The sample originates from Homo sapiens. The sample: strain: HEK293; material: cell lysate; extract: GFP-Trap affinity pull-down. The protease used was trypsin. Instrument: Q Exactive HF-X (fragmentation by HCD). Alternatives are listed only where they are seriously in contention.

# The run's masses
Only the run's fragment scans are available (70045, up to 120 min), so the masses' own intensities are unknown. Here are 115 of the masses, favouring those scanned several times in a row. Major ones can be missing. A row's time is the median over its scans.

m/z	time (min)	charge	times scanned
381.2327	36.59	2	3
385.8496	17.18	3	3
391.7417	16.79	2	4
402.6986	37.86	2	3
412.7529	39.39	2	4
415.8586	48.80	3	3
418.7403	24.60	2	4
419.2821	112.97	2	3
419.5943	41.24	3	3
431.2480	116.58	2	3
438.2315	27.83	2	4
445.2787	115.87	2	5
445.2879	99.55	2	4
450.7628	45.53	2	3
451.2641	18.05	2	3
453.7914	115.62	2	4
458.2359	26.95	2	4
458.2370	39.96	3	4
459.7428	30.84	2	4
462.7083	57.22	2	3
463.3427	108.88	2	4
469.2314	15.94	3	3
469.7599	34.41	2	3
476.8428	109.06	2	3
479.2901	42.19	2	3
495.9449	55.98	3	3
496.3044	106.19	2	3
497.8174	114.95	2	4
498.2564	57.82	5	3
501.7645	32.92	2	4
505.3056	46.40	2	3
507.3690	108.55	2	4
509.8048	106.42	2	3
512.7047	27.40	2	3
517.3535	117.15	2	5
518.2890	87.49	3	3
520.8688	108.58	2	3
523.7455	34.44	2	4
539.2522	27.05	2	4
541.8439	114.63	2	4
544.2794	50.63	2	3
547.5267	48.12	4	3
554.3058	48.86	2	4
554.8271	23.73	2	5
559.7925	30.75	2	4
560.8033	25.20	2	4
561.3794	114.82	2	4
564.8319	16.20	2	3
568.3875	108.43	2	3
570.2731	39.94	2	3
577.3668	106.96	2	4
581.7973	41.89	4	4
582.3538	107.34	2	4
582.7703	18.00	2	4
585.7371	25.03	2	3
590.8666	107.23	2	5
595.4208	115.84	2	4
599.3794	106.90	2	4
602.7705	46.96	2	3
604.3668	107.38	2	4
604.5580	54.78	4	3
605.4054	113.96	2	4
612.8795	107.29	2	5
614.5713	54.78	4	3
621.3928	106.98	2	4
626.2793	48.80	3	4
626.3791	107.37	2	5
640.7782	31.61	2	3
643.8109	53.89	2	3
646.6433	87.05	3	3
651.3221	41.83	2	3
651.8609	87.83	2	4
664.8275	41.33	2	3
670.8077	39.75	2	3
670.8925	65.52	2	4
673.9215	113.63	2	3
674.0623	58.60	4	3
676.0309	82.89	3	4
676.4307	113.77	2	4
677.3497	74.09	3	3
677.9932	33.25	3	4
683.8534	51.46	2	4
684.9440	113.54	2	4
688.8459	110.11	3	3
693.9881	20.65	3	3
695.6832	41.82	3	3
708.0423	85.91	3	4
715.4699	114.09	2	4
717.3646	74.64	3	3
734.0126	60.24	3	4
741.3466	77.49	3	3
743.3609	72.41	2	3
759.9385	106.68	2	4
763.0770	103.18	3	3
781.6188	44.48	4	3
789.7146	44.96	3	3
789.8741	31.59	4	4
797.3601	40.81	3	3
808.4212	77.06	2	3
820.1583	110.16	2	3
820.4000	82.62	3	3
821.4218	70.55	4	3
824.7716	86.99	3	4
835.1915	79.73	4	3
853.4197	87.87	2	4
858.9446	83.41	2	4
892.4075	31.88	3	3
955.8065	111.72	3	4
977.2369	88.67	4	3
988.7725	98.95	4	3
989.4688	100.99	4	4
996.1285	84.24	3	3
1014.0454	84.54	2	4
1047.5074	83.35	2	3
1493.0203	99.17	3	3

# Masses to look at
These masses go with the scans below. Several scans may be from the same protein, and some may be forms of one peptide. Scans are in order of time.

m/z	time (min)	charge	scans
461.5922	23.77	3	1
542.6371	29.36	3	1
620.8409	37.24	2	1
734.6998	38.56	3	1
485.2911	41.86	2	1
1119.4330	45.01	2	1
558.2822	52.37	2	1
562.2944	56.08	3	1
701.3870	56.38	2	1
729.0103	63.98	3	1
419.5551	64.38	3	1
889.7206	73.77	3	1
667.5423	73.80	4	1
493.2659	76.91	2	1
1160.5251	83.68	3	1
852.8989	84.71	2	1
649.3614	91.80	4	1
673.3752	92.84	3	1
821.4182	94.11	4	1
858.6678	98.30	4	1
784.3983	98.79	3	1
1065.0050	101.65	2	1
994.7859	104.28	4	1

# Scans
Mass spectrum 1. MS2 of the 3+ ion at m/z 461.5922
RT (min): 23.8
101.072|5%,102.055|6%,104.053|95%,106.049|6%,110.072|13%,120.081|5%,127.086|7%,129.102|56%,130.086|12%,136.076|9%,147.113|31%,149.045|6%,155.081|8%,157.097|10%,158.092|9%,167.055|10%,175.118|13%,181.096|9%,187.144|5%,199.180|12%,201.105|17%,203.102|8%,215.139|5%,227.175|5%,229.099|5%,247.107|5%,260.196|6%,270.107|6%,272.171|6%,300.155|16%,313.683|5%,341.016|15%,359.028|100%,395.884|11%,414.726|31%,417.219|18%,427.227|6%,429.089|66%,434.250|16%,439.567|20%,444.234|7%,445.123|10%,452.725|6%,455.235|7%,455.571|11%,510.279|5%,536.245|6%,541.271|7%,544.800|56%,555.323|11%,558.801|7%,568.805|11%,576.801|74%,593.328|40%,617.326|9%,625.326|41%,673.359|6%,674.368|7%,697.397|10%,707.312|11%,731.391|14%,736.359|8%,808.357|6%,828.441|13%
What each peak is:
  147.113 y1
  260.196 y2
  674.368 y6
  731.391 y7
  828.441 y8
  414.726 y8++
  129.102 b2++
  555.323 b6
  130.086 y1-NH3
  102.055 immonium E
Peptide: KKGGPSPGDVEAIK
Probability correct: 0.90
From: U2 small nuclear ribonucleoprotein A' (SNRPA1, P09661)

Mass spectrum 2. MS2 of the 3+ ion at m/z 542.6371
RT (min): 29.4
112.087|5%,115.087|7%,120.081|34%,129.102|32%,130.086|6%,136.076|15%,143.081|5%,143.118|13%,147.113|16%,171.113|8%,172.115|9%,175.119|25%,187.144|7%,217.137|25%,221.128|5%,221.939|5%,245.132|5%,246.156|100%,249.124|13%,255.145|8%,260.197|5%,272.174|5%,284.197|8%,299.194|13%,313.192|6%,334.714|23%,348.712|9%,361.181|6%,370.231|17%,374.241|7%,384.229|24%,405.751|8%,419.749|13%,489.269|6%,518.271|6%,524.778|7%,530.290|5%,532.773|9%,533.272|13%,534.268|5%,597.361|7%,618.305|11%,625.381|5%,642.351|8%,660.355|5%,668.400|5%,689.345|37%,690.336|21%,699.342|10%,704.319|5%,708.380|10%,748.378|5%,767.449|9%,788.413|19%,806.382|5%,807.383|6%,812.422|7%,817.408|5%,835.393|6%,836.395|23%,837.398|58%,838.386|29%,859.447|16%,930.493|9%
What each peak is:
  147.113 y1
  260.197 y2
  374.241 y4
  489.269 y5
  245.132 y5++
  618.305 y6
  689.345 y7
  788.413 y8
  859.447 y9
  930.493 y10
  625.381 b6
  313.192 b6++
  348.712 b7++
  767.449 b8
  384.229 b8++
  419.749 b9++
  129.102 y1-H2O
  130.086 y1-NH3
  255.145 b5-NH3++
  112.087 immonium R-NH3
Peptide: RKSPGVAAAVAEDGGLK
Probability correct: 0.99
From: DCN1-like protein 5 (DCUN1D5, Q9BTE7)

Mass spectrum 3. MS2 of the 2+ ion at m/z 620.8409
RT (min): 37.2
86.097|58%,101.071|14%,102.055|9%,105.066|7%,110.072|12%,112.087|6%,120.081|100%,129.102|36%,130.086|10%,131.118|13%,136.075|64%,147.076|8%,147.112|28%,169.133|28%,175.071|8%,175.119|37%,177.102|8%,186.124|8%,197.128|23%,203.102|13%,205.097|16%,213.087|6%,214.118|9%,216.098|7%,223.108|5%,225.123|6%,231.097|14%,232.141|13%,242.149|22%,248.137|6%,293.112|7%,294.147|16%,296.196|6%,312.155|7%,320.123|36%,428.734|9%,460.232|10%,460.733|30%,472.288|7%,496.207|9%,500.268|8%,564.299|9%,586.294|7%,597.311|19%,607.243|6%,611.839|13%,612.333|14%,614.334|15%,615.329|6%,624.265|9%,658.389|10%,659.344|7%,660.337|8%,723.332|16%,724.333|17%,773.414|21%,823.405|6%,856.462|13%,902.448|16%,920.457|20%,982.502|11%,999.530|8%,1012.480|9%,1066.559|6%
What each peak is:
  175.119 y1
  614.334 y5
  999.530 y9
  500.268 y9++
  564.299 y10++
  242.149 b2
  1066.559 b10
  597.311 y5-NH3
  982.502 y9-NH3
  225.123 b2-NH3
  312.155 b3-NH3
  611.839 parent-H2O++
  86.097 immonium L/I
  101.071 immonium Q
  102.055 immonium E
  112.087 immonium R-NH3
Peptide: LQSGQIPGRER
Probability correct: 0.70
Other candidates: something unlisted - 0.30
From: U2 small nuclear ribonucleoprotein A' (SNRPA1, P09661), if the peptide is right

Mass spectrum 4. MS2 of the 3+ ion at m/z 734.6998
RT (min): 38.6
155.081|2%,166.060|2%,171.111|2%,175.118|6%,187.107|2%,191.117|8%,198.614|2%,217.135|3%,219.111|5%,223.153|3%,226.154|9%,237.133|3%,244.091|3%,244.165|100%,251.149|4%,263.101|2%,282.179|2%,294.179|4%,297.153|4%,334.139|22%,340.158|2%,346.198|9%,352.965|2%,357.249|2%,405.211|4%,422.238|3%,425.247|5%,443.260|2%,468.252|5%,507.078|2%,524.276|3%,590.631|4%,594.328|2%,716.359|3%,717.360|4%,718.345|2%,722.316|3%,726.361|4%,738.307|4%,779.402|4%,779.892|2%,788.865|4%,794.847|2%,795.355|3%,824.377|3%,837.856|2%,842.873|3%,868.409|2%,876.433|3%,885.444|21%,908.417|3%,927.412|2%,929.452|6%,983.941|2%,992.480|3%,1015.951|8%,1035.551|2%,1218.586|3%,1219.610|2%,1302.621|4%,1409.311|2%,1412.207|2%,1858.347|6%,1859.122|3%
What each peak is:
  468.252 y4
  779.402 y14++
  885.444 y16++
  992.480 y18++
  219.111 b2
  334.139 b3
  718.345 b13++
  876.433 y16-H2O++
  191.117 a2
Peptide: AFDVPDAEAREHPTVVPSHK
Probability correct: 0.90
From: Chloride channel CLIC-like protein 1 (CLCC1, Q96S66)

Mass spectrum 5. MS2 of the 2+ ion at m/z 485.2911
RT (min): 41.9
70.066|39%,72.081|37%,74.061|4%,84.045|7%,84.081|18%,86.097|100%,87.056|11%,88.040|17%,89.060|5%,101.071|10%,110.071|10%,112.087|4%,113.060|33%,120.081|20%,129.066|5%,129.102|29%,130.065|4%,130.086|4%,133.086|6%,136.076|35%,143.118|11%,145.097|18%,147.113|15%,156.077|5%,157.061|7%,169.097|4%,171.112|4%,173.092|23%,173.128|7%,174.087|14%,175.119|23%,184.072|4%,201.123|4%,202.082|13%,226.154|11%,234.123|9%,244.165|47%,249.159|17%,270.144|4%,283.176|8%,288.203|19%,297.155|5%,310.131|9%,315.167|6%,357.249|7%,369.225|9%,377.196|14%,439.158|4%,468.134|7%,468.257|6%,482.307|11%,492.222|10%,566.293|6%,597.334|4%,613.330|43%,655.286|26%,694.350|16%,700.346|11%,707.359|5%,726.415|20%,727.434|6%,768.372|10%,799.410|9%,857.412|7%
What each peak is:
  147.113 y1
  244.165 y2
  357.249 y3
  613.330 b5
  726.415 b6
  129.102 y1-H2O
  130.086 y1-NH3
  226.154 y2-H2O
  70.066 immonium P
  84.081 immonium K-NH3
  86.097 immonium L/I
  88.040 immonium D
  112.087 immonium R-NH3
Peptide: RDIIDIPK
Probability correct: 0.90
From: E3 ubiquitin-protein ligase RNF146 (RNF146, Q9NTX7)
Probably co-isolated: NSLYDMAR/2 at m/z 485.23, with y1 175.119, b2 202.082, b3 315.167, y3 377.196, y4 492.222, y5 655.286, y6 768.372

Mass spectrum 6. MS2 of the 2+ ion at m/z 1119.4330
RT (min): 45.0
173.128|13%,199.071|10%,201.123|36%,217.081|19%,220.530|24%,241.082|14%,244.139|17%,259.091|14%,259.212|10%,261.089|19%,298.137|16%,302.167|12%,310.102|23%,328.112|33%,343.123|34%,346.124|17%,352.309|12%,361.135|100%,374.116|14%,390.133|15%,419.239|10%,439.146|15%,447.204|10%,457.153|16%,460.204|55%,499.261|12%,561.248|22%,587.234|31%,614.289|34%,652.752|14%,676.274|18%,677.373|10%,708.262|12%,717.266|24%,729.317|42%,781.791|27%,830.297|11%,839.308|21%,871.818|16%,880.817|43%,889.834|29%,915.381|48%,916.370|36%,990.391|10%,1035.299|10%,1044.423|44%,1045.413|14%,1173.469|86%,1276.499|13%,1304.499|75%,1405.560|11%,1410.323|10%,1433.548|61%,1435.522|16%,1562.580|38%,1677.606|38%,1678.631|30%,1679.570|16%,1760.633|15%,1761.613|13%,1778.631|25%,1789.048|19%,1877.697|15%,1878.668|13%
What each peak is:
  361.135 y4
  460.204 y5
  561.248 y6
  676.274 y7
  244.139 b2
  499.261 b5
  614.289 b6
  729.317 b7
  915.381 b9
  1044.423 b10
  1173.469 b11
  587.234 b11++
  1304.499 b12
  652.752 b12++
  1433.548 b13
  717.266 b13++
  1562.580 b14
  781.791 b14++
  1677.606 b15
  839.308 b15++
  1778.631 b16
  889.834 b16++
  1877.697 b17
  343.123 y4-H2O
  1435.522 y13-NH3
  708.262 b13-H2O++
  830.297 b15-H2O++
  1760.633 b16-H2O
  1761.613 b16-NH3
  880.817 b16-H2O++
  1276.499 a12
  173.128 TV-CO internal
  199.071 TN(-17.03) internal
  201.123 TV internal
  217.081 TD internal
  241.082 EE-H2O internal
  259.091 EE internal
  261.089 EM internal
  298.137 VTN(-17.03) internal
  302.167 TVT internal
  328.112 EDT-H2O internal
  346.124 EDT internal
  374.116 EED internal
  390.133 EEM internal
Peptide: RSGPTDDGEEEMEEDTVTN(-17.03)GS
Probability correct: 0.70
Other candidates: something unlisted - 0.30
From: U2 small nuclear ribonucleoprotein A' (SNRPA1, P09661), if the peptide is right

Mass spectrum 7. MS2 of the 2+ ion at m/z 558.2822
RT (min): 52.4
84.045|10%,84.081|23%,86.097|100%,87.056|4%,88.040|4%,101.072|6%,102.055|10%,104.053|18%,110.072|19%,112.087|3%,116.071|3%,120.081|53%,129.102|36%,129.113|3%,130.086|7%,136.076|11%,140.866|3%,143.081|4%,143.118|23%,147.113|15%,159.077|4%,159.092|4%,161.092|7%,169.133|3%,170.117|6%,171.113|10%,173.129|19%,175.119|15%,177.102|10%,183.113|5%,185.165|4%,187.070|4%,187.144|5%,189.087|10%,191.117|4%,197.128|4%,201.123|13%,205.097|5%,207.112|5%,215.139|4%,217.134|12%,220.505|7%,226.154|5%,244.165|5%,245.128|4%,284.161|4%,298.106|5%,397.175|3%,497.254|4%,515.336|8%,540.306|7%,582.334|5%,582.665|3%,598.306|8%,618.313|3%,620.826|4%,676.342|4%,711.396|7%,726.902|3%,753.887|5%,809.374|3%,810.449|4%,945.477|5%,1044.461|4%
What each peak is:
  147.113 y1
  189.087 b2
  582.334 b6
  129.102 y1-H2O
  130.086 y1-NH3
  161.092 a2
  84.045 immonium E-H2O
  84.081 immonium K-NH3
  102.055 immonium E
Peptide: STPAPKEEEK
Probability correct: 0.90
From: E3 ubiquitin-protein ligase UBR5 (UBR5, O95071)

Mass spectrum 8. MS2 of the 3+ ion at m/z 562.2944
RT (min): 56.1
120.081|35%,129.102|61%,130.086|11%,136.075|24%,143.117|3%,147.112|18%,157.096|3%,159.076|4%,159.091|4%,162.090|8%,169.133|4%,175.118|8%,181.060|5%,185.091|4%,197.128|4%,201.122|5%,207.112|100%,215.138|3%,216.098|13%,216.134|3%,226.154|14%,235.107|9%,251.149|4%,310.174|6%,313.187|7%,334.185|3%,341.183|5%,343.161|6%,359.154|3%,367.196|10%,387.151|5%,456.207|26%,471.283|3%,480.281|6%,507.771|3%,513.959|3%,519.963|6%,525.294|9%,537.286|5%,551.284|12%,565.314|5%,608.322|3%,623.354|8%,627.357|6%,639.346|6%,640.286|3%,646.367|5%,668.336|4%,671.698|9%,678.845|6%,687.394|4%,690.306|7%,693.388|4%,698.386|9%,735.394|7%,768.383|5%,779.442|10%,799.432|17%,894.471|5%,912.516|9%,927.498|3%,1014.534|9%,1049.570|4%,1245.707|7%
What each peak is:
  175.118 y1
  565.314 y4
  927.498 y7
  1014.534 y8
  507.771 y8++
  678.845 y11++
  735.394 y12++
  799.432 y13++
  216.098 b2
  343.161 LND internal
  120.081 immonium F
  136.075 immonium Y
Peptide: SQLNDISSFKNIYR
Probability correct: 0.99
From: DCN1-like protein 5 (DCUN1D5, Q9BTE7)

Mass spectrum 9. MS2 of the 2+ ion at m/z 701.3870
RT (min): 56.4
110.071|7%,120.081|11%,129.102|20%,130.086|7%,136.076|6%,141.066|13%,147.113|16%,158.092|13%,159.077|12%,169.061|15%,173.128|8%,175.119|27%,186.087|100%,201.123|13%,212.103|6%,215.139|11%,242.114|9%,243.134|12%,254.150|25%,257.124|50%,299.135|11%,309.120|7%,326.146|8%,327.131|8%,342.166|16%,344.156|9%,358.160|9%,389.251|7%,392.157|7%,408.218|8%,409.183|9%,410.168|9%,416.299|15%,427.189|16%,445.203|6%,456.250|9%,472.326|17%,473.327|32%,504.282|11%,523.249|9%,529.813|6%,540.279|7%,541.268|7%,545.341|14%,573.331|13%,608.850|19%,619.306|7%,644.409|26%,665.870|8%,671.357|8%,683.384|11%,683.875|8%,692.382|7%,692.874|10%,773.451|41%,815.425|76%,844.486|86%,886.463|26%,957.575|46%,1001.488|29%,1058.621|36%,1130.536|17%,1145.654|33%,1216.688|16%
What each peak is:
  147.113 y1
  416.299 y3
  545.341 y4
  644.409 y5
  773.451 y6
  844.486 y7
  957.575 y8
  1058.621 y9
  529.813 y9++
  1145.654 y10
  573.331 y10++
  1216.688 y11
  608.850 y11++
  665.870 y12++
  186.087 b2
  257.124 b3
  344.156 b4
  445.203 b5
  129.102 y1-H2O
  130.086 y1-NH3
  169.061 b2-NH3
  326.146 b4-H2O
  327.131 b4-NH3
  427.189 b5-H2O
  540.279 b6-H2O
  541.268 b6-NH3
  158.092 a2
  692.382 parent-H2O++
  692.874 parent-NH3++
  141.066 AS-H2O internal
  159.077 AS internal
  215.139 TL internal
  358.160 EVE internal
Peptide: ANASTLAEVERLK
Probability correct: 0.99
From: U2 small nuclear ribonucleoprotein A' (SNRPA1, P09661)

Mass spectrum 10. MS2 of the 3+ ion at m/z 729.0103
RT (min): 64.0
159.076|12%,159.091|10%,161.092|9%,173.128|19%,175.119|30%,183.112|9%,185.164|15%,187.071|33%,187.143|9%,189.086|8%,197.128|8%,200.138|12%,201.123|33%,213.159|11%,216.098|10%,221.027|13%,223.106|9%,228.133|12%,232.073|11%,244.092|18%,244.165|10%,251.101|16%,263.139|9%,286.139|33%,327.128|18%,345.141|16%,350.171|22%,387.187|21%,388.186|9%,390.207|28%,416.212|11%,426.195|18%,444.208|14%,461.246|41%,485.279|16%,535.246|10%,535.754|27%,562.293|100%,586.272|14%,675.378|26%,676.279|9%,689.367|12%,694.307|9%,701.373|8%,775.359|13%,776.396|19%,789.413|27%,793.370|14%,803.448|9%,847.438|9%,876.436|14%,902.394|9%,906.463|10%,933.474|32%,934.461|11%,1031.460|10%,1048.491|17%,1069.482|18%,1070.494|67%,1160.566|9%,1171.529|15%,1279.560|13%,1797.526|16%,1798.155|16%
What each peak is:
  175.119 y1
  390.207 y3
  461.246 y4
  562.293 y5
  675.378 y6
  789.413 y7
  876.436 y8
  933.474 y9
  1048.491 y10
  1279.560 y12
  244.092 b3
  345.141 b4
  444.208 b5
  694.307 b7
  793.370 b8
  906.463 b9
  1031.460 y10-NH3
  327.128 b4-H2O
  426.195 b5-H2O
  775.359 b8-H2O
  216.098 a3
  416.212 a5
  159.076 AS internal
  173.128 TV-CO internal
  183.112 TV-H2O internal
  185.164 VI-CO internal
  200.138 NL-CO internal
  201.123 TV internal
  213.159 VI internal
  223.106 SY-CO internal
  228.133 NL internal
  232.073 CQ internal
  251.101 SY internal
  263.139 YV internal
  350.171 VSY internal
Peptide: AGDTVSYVICQDGSNLTASQR
Probability correct: 0.99
From: DNA polymerase alpha catalytic subunit (POLA1, P09884)

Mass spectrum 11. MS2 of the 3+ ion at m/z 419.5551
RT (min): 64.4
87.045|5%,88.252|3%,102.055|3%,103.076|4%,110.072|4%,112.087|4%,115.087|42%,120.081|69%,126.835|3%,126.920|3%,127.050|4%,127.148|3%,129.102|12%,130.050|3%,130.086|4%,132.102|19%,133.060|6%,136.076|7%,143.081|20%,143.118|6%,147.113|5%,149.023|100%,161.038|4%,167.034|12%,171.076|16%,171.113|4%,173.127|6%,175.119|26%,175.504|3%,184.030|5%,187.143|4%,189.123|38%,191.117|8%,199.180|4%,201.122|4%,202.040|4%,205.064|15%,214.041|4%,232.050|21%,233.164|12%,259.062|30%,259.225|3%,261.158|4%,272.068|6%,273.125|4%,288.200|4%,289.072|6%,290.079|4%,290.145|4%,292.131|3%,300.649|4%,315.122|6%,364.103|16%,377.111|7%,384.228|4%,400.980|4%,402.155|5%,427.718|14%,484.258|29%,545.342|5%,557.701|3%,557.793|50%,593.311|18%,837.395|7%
What each peak is:
  175.119 y1
  593.311 y4
  427.718 y6++
  557.793 y8++
  143.081 b2
  290.145 b3
  484.258 b8++
  837.395 y6-NH3
  115.087 a2
  112.087 immonium R-NH3
  120.081 immonium F
Peptide: AAFLNFFRDR
Probability correct: 0.99
From: Alanine--tRNA ligase, mitochondrial (AARS2, Q5JTZ9)

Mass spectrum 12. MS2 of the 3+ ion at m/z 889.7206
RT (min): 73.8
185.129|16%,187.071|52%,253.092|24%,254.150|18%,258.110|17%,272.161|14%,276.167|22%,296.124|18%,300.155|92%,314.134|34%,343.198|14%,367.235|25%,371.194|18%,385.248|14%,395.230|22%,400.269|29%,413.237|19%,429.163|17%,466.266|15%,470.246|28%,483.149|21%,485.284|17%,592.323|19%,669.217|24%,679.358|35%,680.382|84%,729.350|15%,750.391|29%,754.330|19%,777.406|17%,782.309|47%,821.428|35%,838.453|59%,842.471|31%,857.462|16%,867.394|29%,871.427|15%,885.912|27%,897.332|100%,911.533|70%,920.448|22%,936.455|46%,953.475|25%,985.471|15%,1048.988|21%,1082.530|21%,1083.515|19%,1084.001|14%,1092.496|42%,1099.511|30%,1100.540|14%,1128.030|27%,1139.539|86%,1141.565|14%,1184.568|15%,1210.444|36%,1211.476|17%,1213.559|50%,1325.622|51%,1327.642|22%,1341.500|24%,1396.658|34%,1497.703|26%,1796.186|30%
What each peak is:
  592.323 y5
  679.358 y6
  750.391 y7
  821.428 y8
  936.455 y9
  1099.511 y10
  1213.559 y11
  729.350 y13++
  885.912 y16++
  253.092 b2
  483.149 b4
  669.217 b5
  782.309 b6
  897.332 b7
  1210.444 b10
  1341.500 b11
  1084.001 y19-H2O++
  258.110 DAA internal
  296.124 DPT-H2O internal
  314.134 DPT internal
  429.163 DPTD internal
Peptide: HDDDWIDPTDMLNYDAASGTMRK
Probability correct: 0.99
From: Chloride channel CLIC-like protein 1 (CLCC1, Q96S66)

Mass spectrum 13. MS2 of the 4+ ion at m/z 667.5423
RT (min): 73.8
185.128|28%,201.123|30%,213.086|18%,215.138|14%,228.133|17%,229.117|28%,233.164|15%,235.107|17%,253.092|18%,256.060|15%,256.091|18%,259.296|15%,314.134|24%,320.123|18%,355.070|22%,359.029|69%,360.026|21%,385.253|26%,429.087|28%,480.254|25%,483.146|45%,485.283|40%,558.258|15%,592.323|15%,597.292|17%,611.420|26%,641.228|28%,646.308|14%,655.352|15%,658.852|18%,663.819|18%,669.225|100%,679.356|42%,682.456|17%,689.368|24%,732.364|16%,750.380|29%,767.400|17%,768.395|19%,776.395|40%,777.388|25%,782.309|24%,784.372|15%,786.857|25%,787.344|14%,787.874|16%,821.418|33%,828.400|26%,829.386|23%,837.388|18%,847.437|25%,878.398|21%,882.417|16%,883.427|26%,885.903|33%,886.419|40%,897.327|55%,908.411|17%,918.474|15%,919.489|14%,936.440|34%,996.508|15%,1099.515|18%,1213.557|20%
Same neutral mass as scan 12, at another charge and at about the same time. Recurring here: that scan's y5, y6, y7, y8, y9, y10, y11 and y16++.
What each peak is:
  592.323 y5
  679.356 y6
  750.380 y7
  821.418 y8
  936.440 y9
  1099.515 y10
  1213.557 y11
  663.819 y12++
  786.857 y14++
  837.388 y15++
  885.903 y16++
  253.092 b2
  483.146 b4
  669.225 b5
  782.309 b6
  897.327 b7
  641.228 a5
  314.134 DPT internal
  558.258 PTDML internal
Peptide: HDDDWIDPTDMLNYDAASGTMRK
Probability correct: 0.99
From: Chloride channel CLIC-like protein 1 (CLCC1, Q96S66)

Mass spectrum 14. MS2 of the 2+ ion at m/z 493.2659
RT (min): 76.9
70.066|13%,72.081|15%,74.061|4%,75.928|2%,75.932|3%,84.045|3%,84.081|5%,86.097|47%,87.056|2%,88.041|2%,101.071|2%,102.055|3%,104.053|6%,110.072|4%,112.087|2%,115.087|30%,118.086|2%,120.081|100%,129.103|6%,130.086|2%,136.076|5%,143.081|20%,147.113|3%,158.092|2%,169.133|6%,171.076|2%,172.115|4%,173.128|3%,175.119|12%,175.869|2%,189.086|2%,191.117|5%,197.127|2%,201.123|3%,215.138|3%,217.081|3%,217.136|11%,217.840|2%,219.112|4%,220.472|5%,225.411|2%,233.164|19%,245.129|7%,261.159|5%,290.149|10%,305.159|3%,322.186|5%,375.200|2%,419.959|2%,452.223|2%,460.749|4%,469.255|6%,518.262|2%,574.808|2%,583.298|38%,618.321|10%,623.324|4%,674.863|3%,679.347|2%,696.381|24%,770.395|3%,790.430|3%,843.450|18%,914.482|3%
Relative to scan 11, the neutral mass is about 271.13 Da lighter. Shared peaks include scan 11's b2, b3 and y1. Shifted by that mass: that scan's y4 to 322.186 (y2 here).
What each peak is:
  175.119 y1
  322.186 y2
  469.255 y3
  583.298 y4
  696.381 y5
  843.450 y6
  914.482 y7
  143.081 b2
  290.149 b3
  158.092 y1-NH3
  305.159 y2-NH3
  115.087 a2
  191.117 AF-CO internal
  219.112 AF internal
  233.164 FL-CO internal
  261.159 FL internal
  375.200 FLN internal
  86.097 immonium L/I
  87.056 immonium N
  112.087 immonium R-NH3
  120.081 immonium F
Peptide: AAFLNFFR
Probability correct: 0.99
From: Alanine--tRNA ligase, mitochondrial (AARS2, Q5JTZ9)

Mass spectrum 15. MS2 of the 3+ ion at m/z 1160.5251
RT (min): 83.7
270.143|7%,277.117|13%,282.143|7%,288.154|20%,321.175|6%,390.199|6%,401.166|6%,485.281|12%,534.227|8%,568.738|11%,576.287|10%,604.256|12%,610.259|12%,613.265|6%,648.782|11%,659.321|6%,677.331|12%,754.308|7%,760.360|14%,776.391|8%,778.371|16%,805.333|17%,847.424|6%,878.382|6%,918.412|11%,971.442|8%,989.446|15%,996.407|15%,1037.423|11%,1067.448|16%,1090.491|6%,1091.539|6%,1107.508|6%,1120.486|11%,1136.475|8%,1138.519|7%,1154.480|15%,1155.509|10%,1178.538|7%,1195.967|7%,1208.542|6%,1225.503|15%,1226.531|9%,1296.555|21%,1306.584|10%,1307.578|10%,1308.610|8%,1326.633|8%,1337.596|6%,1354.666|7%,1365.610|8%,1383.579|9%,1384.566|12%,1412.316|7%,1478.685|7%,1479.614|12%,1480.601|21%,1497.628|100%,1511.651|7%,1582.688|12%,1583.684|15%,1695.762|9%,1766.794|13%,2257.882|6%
What each peak is:
  288.154 y3
  610.259 b5
  754.308 b7
  996.407 b10
  1067.448 b11
  534.227 b11++
  1154.480 b12
  1225.503 b13
  613.265 b13++
  1296.555 b14
  648.782 b14++
  1383.579 b15
  1497.628 b16
  270.143 y3-H2O
  989.446 y10-H2O
  1090.491 y11-H2O
  1136.475 b12-H2O
  568.738 b12-H2O++
  604.256 b13-H2O++
  1479.614 b16-H2O
  1480.601 b16-NH3
  277.117 FE internal
  282.143 PPS internal
  390.199 FEL internal
  401.166 PTSD internal
  677.331 PPSFFT internal
Peptide: HSQEQGSGGQASAASNPPSFFTTPTSDGAFELAPT
Probability correct: 0.90
From: Dual specificity protein phosphatase 9 (DUSP9, Q99956)

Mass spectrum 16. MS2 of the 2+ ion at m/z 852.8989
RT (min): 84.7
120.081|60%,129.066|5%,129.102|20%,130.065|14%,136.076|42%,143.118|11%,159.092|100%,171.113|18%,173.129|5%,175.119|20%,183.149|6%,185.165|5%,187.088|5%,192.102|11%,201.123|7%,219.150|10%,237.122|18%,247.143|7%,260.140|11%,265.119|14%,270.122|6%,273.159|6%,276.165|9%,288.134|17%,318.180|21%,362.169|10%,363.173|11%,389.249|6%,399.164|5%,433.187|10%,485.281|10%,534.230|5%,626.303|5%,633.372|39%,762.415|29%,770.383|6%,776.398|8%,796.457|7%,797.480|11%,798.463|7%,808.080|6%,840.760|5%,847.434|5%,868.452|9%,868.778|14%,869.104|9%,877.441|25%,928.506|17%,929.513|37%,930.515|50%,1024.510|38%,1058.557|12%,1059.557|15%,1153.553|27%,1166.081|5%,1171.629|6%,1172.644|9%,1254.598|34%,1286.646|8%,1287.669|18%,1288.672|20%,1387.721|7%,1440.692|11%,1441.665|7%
What each peak is:
  175.119 y1
  276.165 y2
  389.249 y3
  633.372 y5
  762.415 y6
  877.441 y7
  1024.510 y8
  1153.553 y9
  1254.598 y10
  1440.692 y11
  265.119 b2
  433.187 b3-H2O
  534.230 b4-H2O
  237.122 a2
  260.140 TW-CO internal
  270.122 TW-H2O internal
  288.134 TW internal
  120.081 immonium F
  136.076 immonium Y
  159.092 immonium W
Peptide: YTWTEFDEPFLTR
Probability correct: 0.99
From: Pachytene checkpoint protein 2 homolog (TRIP13, Q15645)

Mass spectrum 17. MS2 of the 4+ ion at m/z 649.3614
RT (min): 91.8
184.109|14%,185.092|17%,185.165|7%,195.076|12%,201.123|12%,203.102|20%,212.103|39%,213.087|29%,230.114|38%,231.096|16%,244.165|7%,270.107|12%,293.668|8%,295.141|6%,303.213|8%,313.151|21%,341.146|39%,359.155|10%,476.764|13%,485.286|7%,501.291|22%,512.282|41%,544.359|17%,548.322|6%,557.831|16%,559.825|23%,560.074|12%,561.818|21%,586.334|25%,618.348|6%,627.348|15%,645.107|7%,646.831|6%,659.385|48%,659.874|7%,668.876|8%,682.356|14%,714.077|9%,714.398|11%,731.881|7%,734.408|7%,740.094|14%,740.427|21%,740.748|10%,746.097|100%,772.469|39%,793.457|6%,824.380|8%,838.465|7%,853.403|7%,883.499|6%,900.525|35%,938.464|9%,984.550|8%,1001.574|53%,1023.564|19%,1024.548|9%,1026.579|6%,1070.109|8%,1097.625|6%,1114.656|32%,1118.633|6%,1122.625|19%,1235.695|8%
What each peak is:
  303.213 y2
  544.359 y4
  659.385 y5
  772.469 y6
  900.525 y7
  1001.574 y8
  501.291 y8++
  1114.656 y9
  557.831 y9++
  1070.109 y19++
  1118.633 y20++
  746.097 y20+++
  230.114 b3
  359.155 b4
  883.499 y7-NH3
  984.550 y8-NH3
  1097.625 y9-NH3
  740.427 y13-H2O++
  212.103 b3-H2O
  341.146 b4-H2O
  824.380 b9-H2O
  646.831 b13-H2O++
  682.356 b14-H2O++
  731.881 b15-H2O++
  645.107 parent-NH3++++
  185.092 PS internal
  203.102 TE-CO internal
  213.087 TE-H2O internal
  231.096 TE internal
Peptide: AGTEPSDAIRVVNAVLTQIDQIKR
Probability correct: 0.90
From: Pachytene checkpoint protein 2 homolog (TRIP13, Q15645)

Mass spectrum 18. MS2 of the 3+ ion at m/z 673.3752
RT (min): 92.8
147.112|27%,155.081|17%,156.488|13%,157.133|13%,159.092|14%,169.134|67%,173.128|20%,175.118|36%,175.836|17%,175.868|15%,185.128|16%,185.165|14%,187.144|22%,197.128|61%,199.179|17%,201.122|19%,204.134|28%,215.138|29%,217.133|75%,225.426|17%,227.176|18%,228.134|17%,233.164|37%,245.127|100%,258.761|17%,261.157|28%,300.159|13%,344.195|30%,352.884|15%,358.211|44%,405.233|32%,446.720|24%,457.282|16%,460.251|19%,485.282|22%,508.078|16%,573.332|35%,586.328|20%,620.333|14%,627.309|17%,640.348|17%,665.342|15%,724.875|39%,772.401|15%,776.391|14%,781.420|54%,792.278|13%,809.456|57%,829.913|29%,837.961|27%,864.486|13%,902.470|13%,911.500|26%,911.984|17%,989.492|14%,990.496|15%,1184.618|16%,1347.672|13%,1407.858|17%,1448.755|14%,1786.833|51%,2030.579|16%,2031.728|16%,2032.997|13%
What each peak is:
  147.112 y1
  204.134 y2
  460.251 y4
  573.332 y5
  809.456 y7
  405.233 y7++
  1448.755 y12
  724.875 y12++
  781.420 y13++
  837.961 y14++
  911.500 y15++
  640.348 y16+++
  197.128 b2
  344.195 b3
  457.282 b4
  665.342 y11-H2O++
  169.134 a2
  358.211 PFI internal
Peptide: VPFILTYDFIHVIQQGK
Probability correct: 0.99
From: Phosphatidylinositol 4,5-bisphosphate 3-kinase catalytic subunit beta isoform (PIK3CB, P42338)

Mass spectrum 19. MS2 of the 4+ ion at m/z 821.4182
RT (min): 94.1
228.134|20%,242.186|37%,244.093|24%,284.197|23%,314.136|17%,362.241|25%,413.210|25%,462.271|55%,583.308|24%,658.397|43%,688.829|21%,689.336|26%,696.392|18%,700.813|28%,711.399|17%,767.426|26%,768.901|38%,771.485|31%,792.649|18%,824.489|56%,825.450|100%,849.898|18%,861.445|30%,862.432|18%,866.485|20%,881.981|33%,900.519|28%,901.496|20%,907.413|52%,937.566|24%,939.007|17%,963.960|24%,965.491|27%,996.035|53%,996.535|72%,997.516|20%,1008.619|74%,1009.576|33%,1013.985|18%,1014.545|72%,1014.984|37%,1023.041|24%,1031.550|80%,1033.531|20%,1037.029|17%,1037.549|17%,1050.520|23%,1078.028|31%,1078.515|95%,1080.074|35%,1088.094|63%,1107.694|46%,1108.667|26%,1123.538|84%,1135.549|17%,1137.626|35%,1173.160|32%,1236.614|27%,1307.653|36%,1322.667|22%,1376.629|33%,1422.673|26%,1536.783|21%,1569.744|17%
What each peak is:
  861.445 y7
  1123.538 y9
  1236.614 y10
  1307.653 y11
  1422.673 y12
  1569.744 y13
  849.898 y14++
  907.413 y15++
  963.960 y16++
  1078.515 y19++
  462.271 b4
  658.397 b6
  771.485 b7
  900.519 b8
  1014.545 b9
  996.535 b9-H2O
  997.516 b9-NH3
Peptide: GYKIPVIENLGATLDQ(+0.98)FDAIDFSDNEIRK
Probability correct: 0.98
From: U2 small nuclear ribonucleoprotein A' (SNRPA1, P09661)

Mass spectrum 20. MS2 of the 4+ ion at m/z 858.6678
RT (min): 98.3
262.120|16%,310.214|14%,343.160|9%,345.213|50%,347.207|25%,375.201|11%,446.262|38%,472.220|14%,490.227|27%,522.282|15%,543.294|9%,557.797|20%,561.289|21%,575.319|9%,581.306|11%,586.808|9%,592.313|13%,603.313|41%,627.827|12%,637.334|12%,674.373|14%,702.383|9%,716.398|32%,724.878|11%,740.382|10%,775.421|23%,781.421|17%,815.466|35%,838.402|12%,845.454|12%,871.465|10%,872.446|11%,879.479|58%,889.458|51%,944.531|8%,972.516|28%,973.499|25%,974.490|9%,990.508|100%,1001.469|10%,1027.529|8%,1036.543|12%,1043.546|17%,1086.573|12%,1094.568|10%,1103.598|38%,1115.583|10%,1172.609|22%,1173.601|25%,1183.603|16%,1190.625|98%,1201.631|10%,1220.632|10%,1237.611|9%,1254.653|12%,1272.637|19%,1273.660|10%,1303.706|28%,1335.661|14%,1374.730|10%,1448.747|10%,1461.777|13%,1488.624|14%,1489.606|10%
What each peak is:
  845.454 y6
  944.531 y7
  1220.632 y9
  1335.661 y10
  1448.747 y11
  724.878 y11++
  781.421 y12++
  879.479 y14++
  972.516 y15++
  1036.543 y17++
  637.334 b6
  838.402 b8
  1001.469 b9
  1488.624 b14
  1027.529 y17-H2O++
Peptide: TVHADLSNYDEDGAWPVLLDEFVEWQKVR
Probability correct: 0.90
From: DCN1-like protein 5 (DCUN1D5, Q9BTE7)
Probably co-isolated: FGGIDILVNNASAISLTNTLDTPTK/3 at m/z 859.12, with b3 262.120, y3 345.213, b4 375.201, y4 446.262, b5 490.227, y5 561.289, b6 603.313, y6 674.373, b7 716.398, y7 775.421, b8 815.466, y8 889.458, y9 990.508, b10 1043.546, y11 1190.625, y12 1303.706, y14 1461.777

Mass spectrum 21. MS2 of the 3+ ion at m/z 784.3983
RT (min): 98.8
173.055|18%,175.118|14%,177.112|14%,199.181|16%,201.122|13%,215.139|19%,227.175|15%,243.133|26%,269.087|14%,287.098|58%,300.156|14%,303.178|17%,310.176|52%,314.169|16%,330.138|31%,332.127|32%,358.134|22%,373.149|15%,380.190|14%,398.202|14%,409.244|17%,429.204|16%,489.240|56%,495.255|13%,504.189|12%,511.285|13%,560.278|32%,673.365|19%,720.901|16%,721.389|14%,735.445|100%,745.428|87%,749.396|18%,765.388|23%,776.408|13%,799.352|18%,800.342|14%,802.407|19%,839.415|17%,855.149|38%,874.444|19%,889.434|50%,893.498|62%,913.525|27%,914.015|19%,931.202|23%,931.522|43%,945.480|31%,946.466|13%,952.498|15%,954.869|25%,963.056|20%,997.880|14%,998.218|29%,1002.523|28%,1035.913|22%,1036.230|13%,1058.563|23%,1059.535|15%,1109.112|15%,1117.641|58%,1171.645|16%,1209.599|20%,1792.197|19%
What each peak is:
  175.118 y1
  303.178 y2
  489.240 y4
  560.278 y5
  673.365 y6
  802.407 y7
  889.434 y8
  1002.523 y9
  330.138 b3
  429.204 b4
Peptide: SNQVTAPEYVFLISELAGEQR
Probability correct: 0.99
From: Protein strawberry notch homolog 1 (SBNO1, A3KN83)

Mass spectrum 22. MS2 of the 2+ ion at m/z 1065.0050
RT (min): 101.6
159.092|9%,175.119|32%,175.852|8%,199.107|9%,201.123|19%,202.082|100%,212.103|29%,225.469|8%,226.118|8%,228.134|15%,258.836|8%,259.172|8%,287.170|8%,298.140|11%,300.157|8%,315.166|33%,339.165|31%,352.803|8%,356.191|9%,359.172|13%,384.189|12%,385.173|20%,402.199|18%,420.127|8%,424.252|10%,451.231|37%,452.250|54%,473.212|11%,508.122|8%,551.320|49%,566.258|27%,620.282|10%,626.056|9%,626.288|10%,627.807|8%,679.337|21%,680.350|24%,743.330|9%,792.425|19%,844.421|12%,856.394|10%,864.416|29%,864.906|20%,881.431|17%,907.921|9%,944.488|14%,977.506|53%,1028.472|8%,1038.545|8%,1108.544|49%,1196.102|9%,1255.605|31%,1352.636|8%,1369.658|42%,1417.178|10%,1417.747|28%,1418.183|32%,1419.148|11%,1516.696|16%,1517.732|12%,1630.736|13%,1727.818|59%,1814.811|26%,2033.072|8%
What each peak is:
  175.119 y1
  451.231 y3
  566.258 y4
  679.337 y5
  792.425 y6
  977.506 y8
  1108.544 y9
  1255.605 y10
  1369.658 y11
  1727.818 y14
  864.416 y14++
  907.921 y15++
  202.082 b2
  315.166 b3
  402.199 b4
  1352.636 y11-NH3
  298.140 b3-NH3
  384.189 b4-H2O
  385.173 b4-NH3
  743.330 b7-NH3
  856.394 b8-H2O
  287.170 a3
  201.123 IS internal
  212.103 PN internal
  228.134 NI internal
  359.172 PNF internal
  473.212 PNFN internal
  620.282 PNFNF internal
Peptide: SNISPNFNFMGQLLDFER
Probability correct: 0.99
From: Dual specificity protein phosphatase 9 (DUSP9, Q99956) (or a close relative)

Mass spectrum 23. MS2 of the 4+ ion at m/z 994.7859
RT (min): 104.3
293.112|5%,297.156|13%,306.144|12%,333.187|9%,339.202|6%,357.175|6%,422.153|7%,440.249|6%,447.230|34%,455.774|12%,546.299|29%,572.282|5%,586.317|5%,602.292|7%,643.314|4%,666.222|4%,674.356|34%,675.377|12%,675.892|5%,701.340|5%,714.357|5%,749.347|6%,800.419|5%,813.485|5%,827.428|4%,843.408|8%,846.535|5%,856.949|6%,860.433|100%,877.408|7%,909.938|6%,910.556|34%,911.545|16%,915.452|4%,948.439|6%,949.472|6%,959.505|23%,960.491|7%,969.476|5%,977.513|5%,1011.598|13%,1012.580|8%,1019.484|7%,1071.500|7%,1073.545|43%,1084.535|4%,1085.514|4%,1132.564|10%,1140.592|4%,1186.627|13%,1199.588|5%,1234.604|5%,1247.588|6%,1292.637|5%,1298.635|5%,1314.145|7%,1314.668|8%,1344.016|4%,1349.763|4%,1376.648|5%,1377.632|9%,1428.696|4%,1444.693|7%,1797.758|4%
What each peak is:
  813.485 y7
  910.556 y8
  455.774 y8++
  1011.598 y9
  1349.763 y12
  586.317 b6
  701.340 b7
  1314.668 b13
  800.419 b16++
  856.949 b17++
  977.513 b19++
  1314.145 b25++
  846.535 y8-CH4SO
Peptide: TADKAVDLSKDGLLGDILQDLNTETPQITPPPVM(+15.99)ILK
Probability correct: 0.90
From: DNA polymerase alpha catalytic subunit (POLA1, P09884)
Probably co-isolated: GFTPAQFQAALDEYEELNVWQVNASR/3 at m/z 995.15, with b3 306.144, y3 333.187, y4 447.230, y5 546.299, b6 602.292, y6 674.356, y7 860.433, y8 959.505, b10 1019.484, y9 1073.545, b11 1132.564, y10 1186.627, b13 1376.648

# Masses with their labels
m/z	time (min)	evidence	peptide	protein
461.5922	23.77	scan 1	KKGGPSPGDVEAIK	SNRPA1
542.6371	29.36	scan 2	RKSPGVAAAVAEDGGLK	DCUN1D5
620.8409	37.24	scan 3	LQSGQIPGRER (uncertain)	SNRPA1, if the peptide is right
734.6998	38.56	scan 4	AFDVPDAEAREHPTVVPSHK	CLCC1
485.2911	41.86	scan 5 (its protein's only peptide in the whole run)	RDIIDIPK	RNF146 (rests on one peptide)
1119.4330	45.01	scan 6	RSGPTDDGEEEMEEDTVTN(-17.03)GS (uncertain)	SNRPA1, if the peptide is right
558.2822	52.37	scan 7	STPAPKEEEK	UBR5
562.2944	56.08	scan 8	SQLNDISSFKNIYR	DCUN1D5
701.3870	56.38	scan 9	ANASTLAEVERLK	SNRPA1
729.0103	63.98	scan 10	AGDTVSYVICQDGSNLTASQR	POLA1
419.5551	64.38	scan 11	AAFLNFFRDR	AARS2
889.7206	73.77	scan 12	HDDDWIDPTDMLNYDAASGTMRK	CLCC1
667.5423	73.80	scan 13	HDDDWIDPTDMLNYDAASGTMRK	CLCC1
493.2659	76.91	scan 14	AAFLNFFR	AARS2
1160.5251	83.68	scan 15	HSQEQGSGGQASAASNPPSFFTTPTSDGAFELAPT	DUSP9
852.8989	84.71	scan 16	YTWTEFDEPFLTR	TRIP13
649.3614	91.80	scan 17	AGTEPSDAIRVVNAVLTQIDQIKR	TRIP13
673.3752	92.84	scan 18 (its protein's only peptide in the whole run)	VPFILTYDFIHVIQQGK	PIK3CB (rests on one peptide)
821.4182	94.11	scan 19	GYKIPVIENLGATLDQ(+0.98)FDAIDFSDNEIRK	SNRPA1
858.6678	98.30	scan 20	TVHADLSNYDEDGAWPVLLDEFVEWQKVR	DCUN1D5
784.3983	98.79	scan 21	SNQVTAPEYVFLISELAGEQR	SBNO1
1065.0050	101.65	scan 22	SNISPNFNFMGQLLDFER	DUSP9 (or a close relative)
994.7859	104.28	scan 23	TADKAVDLSKDGLLGDILQDLNTETPQITPPPVM(+15.99)ILK	POLA1

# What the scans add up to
- Scans 1, 9 and 19: 3 peptides of U2 small nuclear ribonucleoprotein A' (SNRPA1, P09661). These scans cover residues 28-56, 192-205 and 209-221 of its 255 residues. Scans 3 and 6 may belong here too.
- Scans 2, 8 and 20: 3 peptides of DCN1-like protein 5 (DCUN1D5, Q9BTE7). These scans cover residues 7-23, 130-143 and 206-234 of its 237 residues.
- Scans 4, 12 and 13: 2 peptides of Chloride channel CLIC-like protein 1 (CLCC1, Q96S66). These scans cover residues 19-41 and 444-463 of its 551 residues.
- Scans 10 and 23: 2 peptides of DNA polymerase alpha catalytic subunit (POLA1, P09884). These scans cover residues 146-182 and 1171-1191 of its 1462 residues.
- Scans 11 and 14: 2 peptides of Alanine--tRNA ligase, mitochondrial (AARS2, Q5JTZ9). These scans cover residues 44-53 of its 985 residues.
- Scans 15 and 22: 2 peptides of Dual specificity protein phosphatase 9 (DUSP9, Q99956). These scans cover residues 325-342 and 350-384 of its 384 residues. 1 of the peptides could also come from a close relative.
- Scans 16 and 17: 2 peptides of Pachytene checkpoint protein 2 homolog (TRIP13, Q15645). These scans cover residues 56-68 and 266-289 of its 432 residues.